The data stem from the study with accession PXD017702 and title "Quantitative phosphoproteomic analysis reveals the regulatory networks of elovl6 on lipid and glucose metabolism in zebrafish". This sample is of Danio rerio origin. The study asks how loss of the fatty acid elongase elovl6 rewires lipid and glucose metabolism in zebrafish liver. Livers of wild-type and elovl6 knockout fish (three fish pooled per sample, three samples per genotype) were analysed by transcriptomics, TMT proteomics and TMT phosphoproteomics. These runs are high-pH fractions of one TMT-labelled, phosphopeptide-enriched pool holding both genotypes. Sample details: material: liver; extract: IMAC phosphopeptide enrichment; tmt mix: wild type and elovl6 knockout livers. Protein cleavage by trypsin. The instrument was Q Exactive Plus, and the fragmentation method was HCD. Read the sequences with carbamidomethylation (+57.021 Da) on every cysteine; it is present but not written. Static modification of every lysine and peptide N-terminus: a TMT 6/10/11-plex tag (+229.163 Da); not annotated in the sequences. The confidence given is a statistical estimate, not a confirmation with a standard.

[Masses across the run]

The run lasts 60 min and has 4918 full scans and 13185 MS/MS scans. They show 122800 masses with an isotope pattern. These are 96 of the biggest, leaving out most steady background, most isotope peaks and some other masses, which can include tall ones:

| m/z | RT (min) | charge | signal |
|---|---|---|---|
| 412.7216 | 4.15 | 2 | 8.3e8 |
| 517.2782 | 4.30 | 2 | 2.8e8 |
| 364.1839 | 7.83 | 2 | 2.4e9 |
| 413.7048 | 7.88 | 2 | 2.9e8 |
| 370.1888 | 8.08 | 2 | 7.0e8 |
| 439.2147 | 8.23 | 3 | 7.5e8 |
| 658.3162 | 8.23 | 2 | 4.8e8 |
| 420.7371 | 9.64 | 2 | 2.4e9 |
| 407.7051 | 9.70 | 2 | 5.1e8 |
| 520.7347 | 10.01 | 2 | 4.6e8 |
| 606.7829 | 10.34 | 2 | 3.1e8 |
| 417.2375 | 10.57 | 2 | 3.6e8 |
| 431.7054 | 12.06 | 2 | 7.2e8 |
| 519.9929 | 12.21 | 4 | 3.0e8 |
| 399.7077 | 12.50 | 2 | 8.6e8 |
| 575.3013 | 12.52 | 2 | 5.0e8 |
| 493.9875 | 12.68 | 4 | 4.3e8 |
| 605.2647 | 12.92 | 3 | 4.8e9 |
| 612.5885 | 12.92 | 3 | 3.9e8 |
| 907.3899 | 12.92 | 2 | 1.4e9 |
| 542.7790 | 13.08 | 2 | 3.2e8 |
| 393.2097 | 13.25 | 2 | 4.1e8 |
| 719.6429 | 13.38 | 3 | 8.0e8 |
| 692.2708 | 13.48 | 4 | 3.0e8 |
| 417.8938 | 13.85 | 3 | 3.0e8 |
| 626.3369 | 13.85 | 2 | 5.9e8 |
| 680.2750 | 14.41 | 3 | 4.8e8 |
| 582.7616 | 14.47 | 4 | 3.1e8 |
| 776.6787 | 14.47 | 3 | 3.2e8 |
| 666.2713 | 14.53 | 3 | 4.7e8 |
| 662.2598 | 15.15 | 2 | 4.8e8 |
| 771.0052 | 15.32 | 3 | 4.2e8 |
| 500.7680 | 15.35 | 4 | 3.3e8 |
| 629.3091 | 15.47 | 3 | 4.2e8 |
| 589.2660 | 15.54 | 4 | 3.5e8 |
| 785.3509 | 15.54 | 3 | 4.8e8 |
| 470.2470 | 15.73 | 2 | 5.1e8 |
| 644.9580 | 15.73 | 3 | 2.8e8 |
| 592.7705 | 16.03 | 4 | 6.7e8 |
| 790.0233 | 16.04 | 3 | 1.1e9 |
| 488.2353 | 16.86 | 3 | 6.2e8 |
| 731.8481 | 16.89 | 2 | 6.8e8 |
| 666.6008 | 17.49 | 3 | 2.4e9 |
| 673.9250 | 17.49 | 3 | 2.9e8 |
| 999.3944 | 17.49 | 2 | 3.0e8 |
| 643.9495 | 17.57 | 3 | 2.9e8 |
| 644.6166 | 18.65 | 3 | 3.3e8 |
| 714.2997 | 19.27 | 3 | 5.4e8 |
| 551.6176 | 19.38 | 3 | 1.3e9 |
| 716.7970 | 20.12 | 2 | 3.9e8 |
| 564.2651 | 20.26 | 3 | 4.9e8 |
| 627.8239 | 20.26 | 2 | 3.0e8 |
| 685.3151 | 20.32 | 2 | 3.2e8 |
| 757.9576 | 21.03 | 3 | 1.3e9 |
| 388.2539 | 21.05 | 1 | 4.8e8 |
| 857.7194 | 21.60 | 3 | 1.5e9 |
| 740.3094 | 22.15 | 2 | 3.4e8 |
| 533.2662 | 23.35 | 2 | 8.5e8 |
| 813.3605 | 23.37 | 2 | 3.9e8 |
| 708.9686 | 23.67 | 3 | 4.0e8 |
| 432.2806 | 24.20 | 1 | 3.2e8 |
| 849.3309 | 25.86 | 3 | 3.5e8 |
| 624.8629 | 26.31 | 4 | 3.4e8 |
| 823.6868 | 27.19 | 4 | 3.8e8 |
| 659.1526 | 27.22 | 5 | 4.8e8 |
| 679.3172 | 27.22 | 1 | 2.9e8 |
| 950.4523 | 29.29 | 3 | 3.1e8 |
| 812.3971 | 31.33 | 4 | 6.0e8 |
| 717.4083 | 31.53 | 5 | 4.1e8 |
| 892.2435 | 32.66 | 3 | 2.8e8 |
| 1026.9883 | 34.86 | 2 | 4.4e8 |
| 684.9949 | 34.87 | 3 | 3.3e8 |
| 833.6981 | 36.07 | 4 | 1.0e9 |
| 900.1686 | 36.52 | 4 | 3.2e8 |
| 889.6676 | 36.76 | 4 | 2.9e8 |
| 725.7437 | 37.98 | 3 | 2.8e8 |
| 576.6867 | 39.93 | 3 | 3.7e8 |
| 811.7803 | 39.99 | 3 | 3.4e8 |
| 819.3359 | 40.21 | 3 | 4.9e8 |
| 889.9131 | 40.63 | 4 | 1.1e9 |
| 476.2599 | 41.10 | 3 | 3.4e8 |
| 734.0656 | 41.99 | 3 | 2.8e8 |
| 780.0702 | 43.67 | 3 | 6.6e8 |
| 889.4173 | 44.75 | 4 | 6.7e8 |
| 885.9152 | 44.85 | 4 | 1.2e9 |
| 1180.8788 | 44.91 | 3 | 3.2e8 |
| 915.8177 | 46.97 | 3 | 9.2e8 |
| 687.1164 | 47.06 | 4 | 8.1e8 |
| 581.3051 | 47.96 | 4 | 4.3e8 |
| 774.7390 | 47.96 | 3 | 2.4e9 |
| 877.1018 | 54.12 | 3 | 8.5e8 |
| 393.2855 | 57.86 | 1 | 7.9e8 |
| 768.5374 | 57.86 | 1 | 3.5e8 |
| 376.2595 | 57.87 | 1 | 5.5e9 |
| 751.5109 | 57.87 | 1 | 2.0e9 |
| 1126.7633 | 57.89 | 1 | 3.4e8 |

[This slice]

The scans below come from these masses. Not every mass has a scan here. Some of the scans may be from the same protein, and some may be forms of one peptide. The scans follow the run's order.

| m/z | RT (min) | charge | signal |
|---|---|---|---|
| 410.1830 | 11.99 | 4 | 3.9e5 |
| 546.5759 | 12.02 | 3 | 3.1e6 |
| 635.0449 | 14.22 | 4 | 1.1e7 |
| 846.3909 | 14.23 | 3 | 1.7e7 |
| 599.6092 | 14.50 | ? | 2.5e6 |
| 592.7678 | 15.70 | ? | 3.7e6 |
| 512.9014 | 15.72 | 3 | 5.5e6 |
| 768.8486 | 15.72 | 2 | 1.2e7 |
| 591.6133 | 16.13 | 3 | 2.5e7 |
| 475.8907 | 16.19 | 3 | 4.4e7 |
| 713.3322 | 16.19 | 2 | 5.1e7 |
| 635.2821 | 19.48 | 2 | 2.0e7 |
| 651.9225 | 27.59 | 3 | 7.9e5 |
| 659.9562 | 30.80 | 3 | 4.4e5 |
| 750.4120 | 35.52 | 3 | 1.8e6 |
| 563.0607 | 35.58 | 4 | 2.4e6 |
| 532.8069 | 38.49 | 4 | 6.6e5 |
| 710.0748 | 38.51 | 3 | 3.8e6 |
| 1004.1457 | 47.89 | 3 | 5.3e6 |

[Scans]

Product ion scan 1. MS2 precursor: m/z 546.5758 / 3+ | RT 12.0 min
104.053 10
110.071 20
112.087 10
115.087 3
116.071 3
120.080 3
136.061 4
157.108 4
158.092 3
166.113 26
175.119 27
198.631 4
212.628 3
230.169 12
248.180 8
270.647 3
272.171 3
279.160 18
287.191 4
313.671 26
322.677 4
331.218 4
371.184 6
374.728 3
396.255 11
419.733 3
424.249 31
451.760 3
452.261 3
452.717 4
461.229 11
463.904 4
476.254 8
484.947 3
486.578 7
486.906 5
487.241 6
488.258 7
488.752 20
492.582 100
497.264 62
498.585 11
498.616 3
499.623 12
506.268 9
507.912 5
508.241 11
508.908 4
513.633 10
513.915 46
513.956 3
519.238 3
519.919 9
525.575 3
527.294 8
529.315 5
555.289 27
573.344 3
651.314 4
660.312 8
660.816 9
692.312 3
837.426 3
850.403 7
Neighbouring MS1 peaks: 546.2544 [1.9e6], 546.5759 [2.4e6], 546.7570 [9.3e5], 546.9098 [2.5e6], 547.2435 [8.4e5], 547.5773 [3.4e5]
Peptide candidates:
  GHMPM(ox)DS(ph)PERR [0.99]
Source protein: SLIT-ROBO Rho GTPase-activating protein 1 (srgap1a, A0A8M6Z228)
Ions assigned: {"y1": 175.119, "y2": 331.218, "y2^2": 166.113, "y4^2": 279.160, "b1": 287.191, "b2": 424.249, "b2^2": 212.628, "b3": 555.289, "y1-H2O": 157.108, "y1-NH3": 158.092, "y4-NH3^2": 270.647, "y5-H3PO4^2": 313.671, "y6-H3PO4^2": 371.184, "b6-CH4SO": 850.403, "a2": 396.255, "a3": 527.294, "prec-H3PO4^3": 513.915, "imm M": 104.053, "imm H": 110.071, "imm R-NH3": 112.087, "tag ion": 230.169}

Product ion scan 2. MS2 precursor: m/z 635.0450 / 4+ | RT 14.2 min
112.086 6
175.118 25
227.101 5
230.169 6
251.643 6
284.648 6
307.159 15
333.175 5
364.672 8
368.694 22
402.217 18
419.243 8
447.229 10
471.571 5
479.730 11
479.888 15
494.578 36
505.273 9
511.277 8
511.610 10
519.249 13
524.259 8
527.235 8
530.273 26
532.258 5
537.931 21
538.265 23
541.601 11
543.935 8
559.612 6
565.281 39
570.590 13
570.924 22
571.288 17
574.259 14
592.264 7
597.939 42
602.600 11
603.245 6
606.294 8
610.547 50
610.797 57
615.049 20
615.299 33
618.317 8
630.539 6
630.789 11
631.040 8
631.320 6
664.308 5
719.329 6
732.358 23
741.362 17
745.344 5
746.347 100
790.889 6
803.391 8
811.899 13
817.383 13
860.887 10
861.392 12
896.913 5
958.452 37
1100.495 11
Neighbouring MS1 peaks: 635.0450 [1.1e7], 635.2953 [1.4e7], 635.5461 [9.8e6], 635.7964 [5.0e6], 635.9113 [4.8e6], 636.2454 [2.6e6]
Peptide candidates:
  GDQTDAPADRRS(ph)PENVSQER [0.99]
Source protein: Golgin subfamily A member 2 isoform X3 (golga2, A0A8M3AZ71)
Ions assigned: {"y1": 175.118, "y4": 519.249, "y5": 618.317, "y6": 732.358, "y8": 958.452, "y8^2": 479.730, "y11^2": 719.329, "y11^3": 479.888, "y14^2": 860.887, "y14^3": 574.259, "y15^3": 597.939, "b2": 402.217, "b3": 530.273, "b4": 631.320, "b5": 746.347, "b6": 817.383, "b9": 1100.495, "b11^3": 471.571, "b12^3": 527.235, "b14^3": 602.600, "y14-H3PO4^2": 811.899, "b12-H3PO4^2": 741.362, "prec-H3PO4^4": 610.547, "prec-H2O^4": 630.539, "prec-NH3^4": 630.789, "int(PE)": 227.101, "imm R-NH3": 112.086, "tag ion": 230.169, "prec-H3PO4^4+i": 610.797, "prec-NH3^4+i": 631.040, "y14^2+i": 861.392}

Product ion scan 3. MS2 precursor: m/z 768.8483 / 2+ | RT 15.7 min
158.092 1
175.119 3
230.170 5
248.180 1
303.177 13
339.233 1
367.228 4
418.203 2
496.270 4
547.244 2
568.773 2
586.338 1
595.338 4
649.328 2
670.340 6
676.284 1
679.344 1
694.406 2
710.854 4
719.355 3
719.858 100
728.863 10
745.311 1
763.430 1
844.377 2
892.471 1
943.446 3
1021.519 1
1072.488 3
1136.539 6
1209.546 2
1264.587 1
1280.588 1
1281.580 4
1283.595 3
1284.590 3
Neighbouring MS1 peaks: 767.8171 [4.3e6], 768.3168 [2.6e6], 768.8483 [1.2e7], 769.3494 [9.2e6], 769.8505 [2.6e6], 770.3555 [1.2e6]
Peptide candidates:
  HEVVS(ph)EEDAGR [0.99]
Source protein: ubiquitinyl hydrolase 1 (usp9, A0A8M2BF50)
Ions assigned: {"y1": 175.119, "y3": 303.177, "y4": 418.203, "y5": 547.244, "y6": 676.284, "b1": 367.228, "b2": 496.270, "b3": 595.338, "b4": 694.406, "y1-NH3": 158.092, "y7-H3PO4": 745.311, "y8-H3PO4": 844.377, "y9-H3PO4": 943.446, "y10-H3PO4": 1072.488, "b5-H3PO4": 763.430, "b6-H3PO4": 892.471, "b7-H3PO4": 1021.519, "b8-H3PO4": 1136.539, "b8-H3PO4^2": 568.773, "b10-H3PO4": 1264.587, "a1": 339.233, "prec-H3PO4^2": 719.858, "tag ion": 230.170}

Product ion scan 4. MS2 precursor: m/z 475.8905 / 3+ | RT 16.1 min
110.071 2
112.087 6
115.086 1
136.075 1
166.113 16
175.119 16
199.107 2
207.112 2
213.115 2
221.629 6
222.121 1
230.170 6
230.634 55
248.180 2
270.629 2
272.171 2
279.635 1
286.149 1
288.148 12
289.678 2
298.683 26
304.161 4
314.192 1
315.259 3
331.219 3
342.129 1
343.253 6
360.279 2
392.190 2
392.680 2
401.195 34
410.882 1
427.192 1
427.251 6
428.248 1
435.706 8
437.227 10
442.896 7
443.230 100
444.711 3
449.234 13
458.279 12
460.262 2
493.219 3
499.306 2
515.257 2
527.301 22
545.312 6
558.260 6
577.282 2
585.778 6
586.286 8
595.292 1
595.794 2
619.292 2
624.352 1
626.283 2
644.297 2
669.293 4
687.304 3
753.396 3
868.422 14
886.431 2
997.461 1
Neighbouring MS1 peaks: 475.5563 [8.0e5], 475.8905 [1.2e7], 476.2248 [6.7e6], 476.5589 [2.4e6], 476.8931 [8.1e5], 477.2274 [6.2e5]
Peptide candidates:
  LDS(ph)PEDERR [0.99]
Source protein: Rho guanine nucleotide exchange factor 16 isoform X1 (arhgef16, A0A8M2BEQ4)
Ions assigned: {"y1": 175.119, "y2": 331.219, "y2^2": 166.113, "y3": 460.262, "y3^2": 230.634, "y4^2": 288.148, "y6^2": 401.195, "b1": 343.253, "b2": 458.279, "y2-NH3": 314.192, "y3-H2O^2": 221.629, "y3-NH3^2": 222.121, "y4-NH3": 558.260, "y4-NH3^2": 279.635, "y5-NH3": 687.304, "y6-H2O^2": 392.190, "y6-NH3^2": 392.680, "y7-H3PO4^2": 435.706, "y8-H3PO4^2": 493.219, "b3-H3PO4": 527.301, "b4-H3PO4": 624.352, "b5-H3PO4": 753.396, "b6-H3PO4": 868.422, "b7-H3PO4": 997.461, "b8-H3PO4^2": 577.282, "a1": 315.259, "prec-H3PO4^3": 443.230, "int(ER)": 286.149, "int(PED)": 342.129, "imm R-NH3": 112.087, "tag ion": 230.170}

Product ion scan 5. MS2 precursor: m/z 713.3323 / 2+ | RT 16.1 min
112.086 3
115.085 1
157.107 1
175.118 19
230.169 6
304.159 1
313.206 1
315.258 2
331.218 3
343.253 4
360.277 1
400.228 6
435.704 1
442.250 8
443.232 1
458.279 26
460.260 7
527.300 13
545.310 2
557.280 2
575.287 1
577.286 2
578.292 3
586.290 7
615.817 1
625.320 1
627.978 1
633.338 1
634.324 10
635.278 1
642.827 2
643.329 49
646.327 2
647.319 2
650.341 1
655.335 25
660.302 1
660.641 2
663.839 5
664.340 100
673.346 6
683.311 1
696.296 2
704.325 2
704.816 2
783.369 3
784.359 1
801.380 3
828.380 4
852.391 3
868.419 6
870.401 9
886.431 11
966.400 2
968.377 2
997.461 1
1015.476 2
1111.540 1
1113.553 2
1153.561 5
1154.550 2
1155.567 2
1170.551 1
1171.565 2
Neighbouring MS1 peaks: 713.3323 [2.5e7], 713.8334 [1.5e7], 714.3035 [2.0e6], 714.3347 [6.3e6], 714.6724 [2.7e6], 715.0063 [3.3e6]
Same neutral mass as scan 4, in a different charge state and at about the same time. Shared peaks include that scan's b1, b2, y1, y2 and y3.
Peptide candidates:
  LDS(ph)PEDERR [0.99]
Source protein: Rho guanine nucleotide exchange factor 16 isoform X1 (arhgef16, A0A8M2BEQ4)
Ions assigned: {"y1": 175.118, "y2": 331.218, "y3": 460.260, "y4": 575.287, "y5": 704.325, "y6": 801.380, "y7": 968.377, "b1": 343.253, "b2": 458.279, "b6": 966.400, "y1-H2O": 157.107, "y2-H2O": 313.206, "y3-H2O": 442.250, "y3-NH3": 443.232, "y4-H2O": 557.280, "y6-H2O": 783.369, "y6-NH3": 784.359, "y7-H3PO4": 870.401, "y7-H3PO4^2": 435.704, "b3-H3PO4": 527.300, "b6-H3PO4": 868.419, "b7-H3PO4": 997.461, "b8-H3PO4": 1153.561, "b8-H3PO4^2": 577.286, "a1": 315.258, "prec-H3PO4^2": 664.340, "prec-NH3^2": 704.816, "imm R-NH3": 112.086, "tag ion": 230.169}

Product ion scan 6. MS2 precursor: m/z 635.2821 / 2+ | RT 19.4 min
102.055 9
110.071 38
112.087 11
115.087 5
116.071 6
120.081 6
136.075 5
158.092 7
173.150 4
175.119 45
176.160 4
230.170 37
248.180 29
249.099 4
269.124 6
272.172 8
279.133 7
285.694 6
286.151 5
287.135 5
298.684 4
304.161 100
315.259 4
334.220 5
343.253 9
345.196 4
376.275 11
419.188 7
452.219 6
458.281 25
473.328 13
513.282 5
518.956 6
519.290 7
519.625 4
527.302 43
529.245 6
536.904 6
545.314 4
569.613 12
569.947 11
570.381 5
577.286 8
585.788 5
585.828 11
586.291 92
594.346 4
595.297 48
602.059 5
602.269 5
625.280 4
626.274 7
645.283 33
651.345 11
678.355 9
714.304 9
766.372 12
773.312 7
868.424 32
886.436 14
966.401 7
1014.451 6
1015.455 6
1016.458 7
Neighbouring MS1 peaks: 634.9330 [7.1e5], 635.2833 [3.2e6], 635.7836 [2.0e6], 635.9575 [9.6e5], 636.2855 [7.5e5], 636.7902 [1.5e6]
Relative to scan 4, this peptide measures about 156.10 Da lighter. Shared peaks include scan 4's b1, b2 and y1. Shifted by that mass: that scan's y3 to 304.161 (y2 here).
Peptide candidates:
  LDS(ph)PEDER [0.99]
Source protein: Rho guanine nucleotide exchange factor 16 isoform X1 (arhgef16, A0A8M2BEQ4)
Ions assigned: {"y1": 175.119, "y2": 304.161, "y3": 419.188, "y5": 645.283, "b1": 343.253, "b2": 458.281, "b3": 625.280, "b6": 966.401, "y1-NH3": 158.092, "y2-H2O": 286.151, "y2-NH3": 287.135, "y6-H3PO4": 714.304, "b3-H3PO4": 527.302, "b6-H3PO4": 868.424, "a1": 315.259, "prec-H3PO4^2": 586.291, "prec-H2O^2": 626.274, "imm E": 102.055, "imm R-NH3": 112.087, "tag ion": 230.170}

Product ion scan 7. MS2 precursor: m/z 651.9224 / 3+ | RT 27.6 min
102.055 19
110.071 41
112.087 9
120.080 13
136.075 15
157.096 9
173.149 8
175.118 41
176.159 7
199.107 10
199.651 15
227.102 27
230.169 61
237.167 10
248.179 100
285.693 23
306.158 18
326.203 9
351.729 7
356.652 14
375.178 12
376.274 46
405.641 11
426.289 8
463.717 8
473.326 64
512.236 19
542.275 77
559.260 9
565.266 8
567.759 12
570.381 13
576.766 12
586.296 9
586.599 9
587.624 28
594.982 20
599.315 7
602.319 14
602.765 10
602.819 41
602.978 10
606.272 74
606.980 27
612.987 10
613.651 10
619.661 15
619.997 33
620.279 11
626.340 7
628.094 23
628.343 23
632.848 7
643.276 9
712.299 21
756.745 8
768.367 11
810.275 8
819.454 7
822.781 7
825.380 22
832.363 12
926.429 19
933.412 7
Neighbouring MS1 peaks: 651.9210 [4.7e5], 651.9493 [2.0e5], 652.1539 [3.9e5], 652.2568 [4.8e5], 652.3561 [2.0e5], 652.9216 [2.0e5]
Peptide candidates:
  M(ox)GGDPETLS(ph)MHS(ph)MR [0.99]
Source protein: Plakophilin-3a isoform X1 (pkp3a, A0AC58IUL9)
Ions assigned: {"y1": 175.118, "y2": 306.158, "b4": 606.272, "b6": 832.363, "b7": 933.412, "y3-H3PO4": 375.178, "y4-H3PO4": 512.236, "y5-H3PO4": 643.276, "y6-H3PO4": 810.275, "y6-H3PO4^2": 405.641, "b4-CH4SO": 542.275, "b6-CH4SO": 768.367, "imm E": 102.055, "imm H": 110.071, "imm R-NH3": 112.087, "tag ion": 230.169}

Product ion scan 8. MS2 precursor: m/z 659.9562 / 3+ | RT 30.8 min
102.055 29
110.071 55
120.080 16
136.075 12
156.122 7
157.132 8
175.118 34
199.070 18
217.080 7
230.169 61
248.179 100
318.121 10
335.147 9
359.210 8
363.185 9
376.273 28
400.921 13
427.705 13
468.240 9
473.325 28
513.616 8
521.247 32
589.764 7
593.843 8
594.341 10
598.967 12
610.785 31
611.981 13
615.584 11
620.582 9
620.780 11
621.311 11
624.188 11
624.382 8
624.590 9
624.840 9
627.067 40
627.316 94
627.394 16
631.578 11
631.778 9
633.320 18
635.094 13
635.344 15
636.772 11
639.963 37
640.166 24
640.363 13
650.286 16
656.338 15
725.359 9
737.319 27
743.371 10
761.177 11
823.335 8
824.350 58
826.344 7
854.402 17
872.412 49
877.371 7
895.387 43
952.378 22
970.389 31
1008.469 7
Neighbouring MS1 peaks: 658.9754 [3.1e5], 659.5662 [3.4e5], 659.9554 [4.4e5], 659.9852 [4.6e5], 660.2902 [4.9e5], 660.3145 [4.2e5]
Peptide candidates:
  ELS(ph)DSEIASSESVCR [0.90]
Source protein: [histone H3]-trimethyl-L-lysine(27) demethylase (kdm6al, A1L1S9)
Ions assigned: {"y1": 175.118, "y2": 335.147, "y4": 521.247, "y5": 650.286, "y6": 737.319, "y7": 824.350, "y8": 895.387, "y9": 1008.469, "b1": 359.210, "b6": 970.389, "y2-NH3": 318.121, "y8-H2O": 877.371, "b4-H3PO4": 656.338, "b5-H3PO4": 743.371, "b5-H2O": 823.335, "b6-H3PO4": 872.412, "b6-H2O": 952.378, "imm E": 102.055, "tag ion": 230.169}

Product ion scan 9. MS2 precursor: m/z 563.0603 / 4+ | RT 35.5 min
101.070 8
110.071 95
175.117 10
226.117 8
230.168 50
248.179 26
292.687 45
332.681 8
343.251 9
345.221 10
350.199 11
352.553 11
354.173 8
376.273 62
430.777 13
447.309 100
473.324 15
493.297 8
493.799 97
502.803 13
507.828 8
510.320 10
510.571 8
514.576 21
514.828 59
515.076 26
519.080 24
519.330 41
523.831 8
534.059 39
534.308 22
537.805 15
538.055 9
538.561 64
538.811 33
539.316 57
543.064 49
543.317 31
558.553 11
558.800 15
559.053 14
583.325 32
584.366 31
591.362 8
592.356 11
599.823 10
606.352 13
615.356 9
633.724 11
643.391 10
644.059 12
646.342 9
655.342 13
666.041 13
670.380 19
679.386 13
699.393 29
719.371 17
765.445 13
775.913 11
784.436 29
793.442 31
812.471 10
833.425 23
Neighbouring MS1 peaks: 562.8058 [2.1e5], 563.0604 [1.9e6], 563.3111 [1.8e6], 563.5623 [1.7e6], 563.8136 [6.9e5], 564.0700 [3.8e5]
Peptide candidates:
  LFTIRGS(ph)PQQIDHAK [0.99]
Source protein: Far upstream element-binding protein 2 (khsrp, A0A8M1ND02)
Ions assigned: {"y1": 376.273, "y2": 447.309, "y3": 584.366, "y3^2": 292.687, "y4": 699.393, "y4^2": 350.199, "y5": 812.471, "y8^2": 583.325, "b1": 343.251, "b3": 591.362, "b5^2": 430.777, "b9^2": 655.342, "b10^2": 719.371, "b11^2": 775.913, "b12^2": 833.425, "b7-H3PO4^2": 493.799, "b9-H3PO4^2": 606.352, "b9-H2O^2": 646.342, "b10-H3PO4^2": 670.380, "b12-H3PO4^2": 784.436, "prec-H3PO4^4": 538.561, "prec-H2O^4": 558.553, "prec-NH3^4": 558.800, "int(PQ)": 226.117, "int(PQQ)": 354.173, "imm Q": 101.070, "imm H": 110.071, "tag ion": 230.168, "prec-H3PO4^4+i": 538.811, "prec-NH3^4+i": 559.053}

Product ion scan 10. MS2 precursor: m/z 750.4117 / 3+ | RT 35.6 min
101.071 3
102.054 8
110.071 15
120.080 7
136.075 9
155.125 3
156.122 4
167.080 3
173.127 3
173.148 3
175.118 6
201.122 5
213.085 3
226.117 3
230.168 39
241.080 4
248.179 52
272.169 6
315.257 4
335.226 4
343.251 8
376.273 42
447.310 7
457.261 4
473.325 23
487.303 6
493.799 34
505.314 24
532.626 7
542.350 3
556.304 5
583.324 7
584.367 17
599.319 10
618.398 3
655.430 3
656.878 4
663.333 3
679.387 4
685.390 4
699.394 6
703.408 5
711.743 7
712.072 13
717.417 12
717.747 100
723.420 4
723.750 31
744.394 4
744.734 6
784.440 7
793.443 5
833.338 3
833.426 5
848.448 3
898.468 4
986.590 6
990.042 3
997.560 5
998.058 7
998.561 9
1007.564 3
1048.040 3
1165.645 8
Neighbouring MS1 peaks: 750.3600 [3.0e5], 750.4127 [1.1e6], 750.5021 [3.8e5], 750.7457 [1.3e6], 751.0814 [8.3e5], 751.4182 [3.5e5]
The same neutral mass as scan 9, in a different charge state and at about the same time. Shared peaks include scan 9's b1, b12^2, y1, y2, y3, y4 and y8^2.
Peptide candidates:
  LFTIRGS(ph)PQQIDHAK [0.80]
  LFT(ph)IRGSPQQIDHAK [0.05]
Source protein: Far upstream element-binding protein 2 (khsrp, A0A8M1ND02)
Ions assigned (best match): {"y1": 376.273, "y2": 447.310, "y3": 584.367, "y4": 699.394, "y8": 1165.645, "y8^2": 583.324, "b1": 343.251, "b12^2": 833.426, "b7-H3PO4": 986.590, "b7-H3PO4^2": 493.799, "b12-H3PO4^2": 784.440, "a1": 315.257, "prec-H3PO4^3": 717.747, "prec-NH3^3": 744.734, "int(PQ)": 226.117, "imm Q": 101.071, "imm H": 110.071, "imm F": 120.080, "tag ion": 230.168}

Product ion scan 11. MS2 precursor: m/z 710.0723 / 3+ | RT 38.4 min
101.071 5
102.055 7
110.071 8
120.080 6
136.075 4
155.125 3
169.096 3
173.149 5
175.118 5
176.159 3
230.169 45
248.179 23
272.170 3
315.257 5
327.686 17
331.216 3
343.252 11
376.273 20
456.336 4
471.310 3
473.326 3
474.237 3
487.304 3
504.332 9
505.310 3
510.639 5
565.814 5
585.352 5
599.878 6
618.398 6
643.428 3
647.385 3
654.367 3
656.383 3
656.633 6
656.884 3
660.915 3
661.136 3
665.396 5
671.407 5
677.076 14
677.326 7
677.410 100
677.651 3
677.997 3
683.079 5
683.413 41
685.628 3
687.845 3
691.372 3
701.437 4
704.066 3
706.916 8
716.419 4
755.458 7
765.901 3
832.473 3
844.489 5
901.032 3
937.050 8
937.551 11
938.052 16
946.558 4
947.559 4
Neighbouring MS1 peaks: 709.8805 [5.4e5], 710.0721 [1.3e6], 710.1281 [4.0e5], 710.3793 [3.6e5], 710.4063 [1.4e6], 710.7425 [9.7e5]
Peptide candidates:
  ILEQQKMT(ph)LEK [0.99]
Source protein: Septin-7 (septin7b, Q4V8R9)
Ions assigned: {"y1": 376.273, "y2": 505.310, "y3": 618.398, "b1": 343.252, "b2": 456.336, "b6^2": 599.878, "b7^2": 665.396, "y2-H2O": 487.304, "y4-H3PO4": 701.437, "y5-H3PO4": 832.473, "y10-H3PO4^2": 844.489, "b7-NH3^2": 656.884, "b8-H3PO4^2": 706.916, "a1": 315.257, "prec-H3PO4^3": 677.410, "prec-H2O^3": 704.066, "imm Q": 101.071, "imm E": 102.055, "tag ion": 230.169}

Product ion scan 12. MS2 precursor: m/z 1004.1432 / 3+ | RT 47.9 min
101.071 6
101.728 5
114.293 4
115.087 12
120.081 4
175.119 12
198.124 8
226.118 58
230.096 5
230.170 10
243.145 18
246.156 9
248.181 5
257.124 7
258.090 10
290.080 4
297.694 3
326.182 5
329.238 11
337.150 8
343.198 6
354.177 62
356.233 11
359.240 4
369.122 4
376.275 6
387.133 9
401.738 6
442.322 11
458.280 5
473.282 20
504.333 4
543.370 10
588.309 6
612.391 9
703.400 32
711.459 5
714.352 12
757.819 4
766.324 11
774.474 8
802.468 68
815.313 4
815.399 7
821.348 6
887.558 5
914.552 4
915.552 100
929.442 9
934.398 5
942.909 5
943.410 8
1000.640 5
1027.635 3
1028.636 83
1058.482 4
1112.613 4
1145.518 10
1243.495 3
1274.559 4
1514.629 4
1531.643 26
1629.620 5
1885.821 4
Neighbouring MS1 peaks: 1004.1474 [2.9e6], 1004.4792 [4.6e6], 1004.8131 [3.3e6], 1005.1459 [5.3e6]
Peptide candidates:
  VLTCVLLPQQPCESENTGS(ph)DNLAR [0.95]
  VLTCVLLPQQPCESENT(ph)GSDNLAR [0.05]
Source protein: Leucine-rich repeat-containing protein 1 isoform X1 (lrrc1, A0AC58H0Z0)
Ions assigned (best match): {"y1": 175.119, "y2": 246.156, "y3": 359.240, "y4": 473.282, "y5": 588.309, "y11": 1243.495, "y14": 1629.620, "y14^2": 815.313, "b1": 329.238, "b2": 442.322, "b3": 543.370, "b4": 703.400, "b5": 802.468, "b6": 915.552, "b7": 1028.636, "y7-H3PO4": 714.352, "y8-H3PO4": 815.399, "y9-H3PO4": 929.442, "y10-H3PO4": 1058.482, "y11-H3PO4": 1145.518, "y12-H3PO4": 1274.559, "y14-H3PO4": 1531.643, "y14-H3PO4^2": 766.324, "y17-H3PO4^2": 942.909, "a5": 774.474, "a6": 887.558, "a7": 1000.640, "int(PQ-CO)": 198.124, "int(PQ)": 226.118, "int(PC-CO)": 230.096, "int(QQ)": 257.124, "int(PC)": 258.090, "int(CE)": 290.080, "int(PQQ)": 354.177, "int(PCE-H2O)": 369.122, "int(PCE)": 387.133, "imm Q": 101.071, "tag ion": 230.170, "y17-H3PO4^2+i": 943.410}

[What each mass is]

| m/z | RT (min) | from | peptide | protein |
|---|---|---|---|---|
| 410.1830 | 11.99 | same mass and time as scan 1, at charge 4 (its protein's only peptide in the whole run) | GHMPM(ox)DS(ph)PERR | srgap1a (rests on one peptide) |
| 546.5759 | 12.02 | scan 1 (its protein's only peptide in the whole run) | GHMPM(ox)DS(ph)PERR | srgap1a (rests on one peptide) |
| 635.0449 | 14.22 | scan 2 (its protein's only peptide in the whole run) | GDQTDAPADRRS(ph)PENVSQER | golga2 (rests on one peptide) |
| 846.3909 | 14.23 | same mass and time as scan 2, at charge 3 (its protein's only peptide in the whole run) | GDQTDAPADRRS(ph)PENVSQER | golga2 (rests on one peptide) |
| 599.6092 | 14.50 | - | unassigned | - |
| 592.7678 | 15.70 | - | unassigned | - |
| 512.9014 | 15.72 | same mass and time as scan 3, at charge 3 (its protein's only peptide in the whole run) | HEVVS(ph)EEDAGR | usp9 (rests on one peptide) |
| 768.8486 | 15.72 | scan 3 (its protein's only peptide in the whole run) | HEVVS(ph)EEDAGR | usp9 (rests on one peptide) |
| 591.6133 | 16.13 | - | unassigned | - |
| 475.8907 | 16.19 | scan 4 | LDS(ph)PEDERR | arhgef16 |
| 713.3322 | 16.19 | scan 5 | LDS(ph)PEDERR | arhgef16 |
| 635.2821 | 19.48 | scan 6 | LDS(ph)PEDER | arhgef16 |
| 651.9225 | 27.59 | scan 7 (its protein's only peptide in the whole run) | M(ox)GGDPETLS(ph)MHS(ph)MR | pkp3a (rests on one peptide) |
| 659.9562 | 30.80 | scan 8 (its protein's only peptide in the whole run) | ELS(ph)DSEIASSESVCR | kdm6al (rests on one peptide) |
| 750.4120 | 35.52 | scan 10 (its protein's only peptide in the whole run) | LFTIRGS(ph)PQQIDHAK (site uncertain) | khsrp (rests on one peptide) |
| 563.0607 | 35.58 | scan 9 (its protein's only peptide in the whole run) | LFTIRGS(ph)PQQIDHAK | khsrp (rests on one peptide) |
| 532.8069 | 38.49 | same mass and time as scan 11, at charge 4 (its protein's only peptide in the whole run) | ILEQQKMT(ph)LEK | septin7b (rests on one peptide) |
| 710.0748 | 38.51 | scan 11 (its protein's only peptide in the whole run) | ILEQQKMT(ph)LEK | septin7b (rests on one peptide) |
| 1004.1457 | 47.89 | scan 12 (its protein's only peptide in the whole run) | VLTCVLLPQQPCESENTGS(ph)DNLAR (site uncertain) | lrrc1 (rests on one peptide) |

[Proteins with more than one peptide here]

- Scans 4, 5 and 6: 2 peptides of Rho guanine nucleotide exchange factor 16 isoform X1 (arhgef16, A0A8M2BEQ4). These scans cover residues 44-52 of its 662 residues.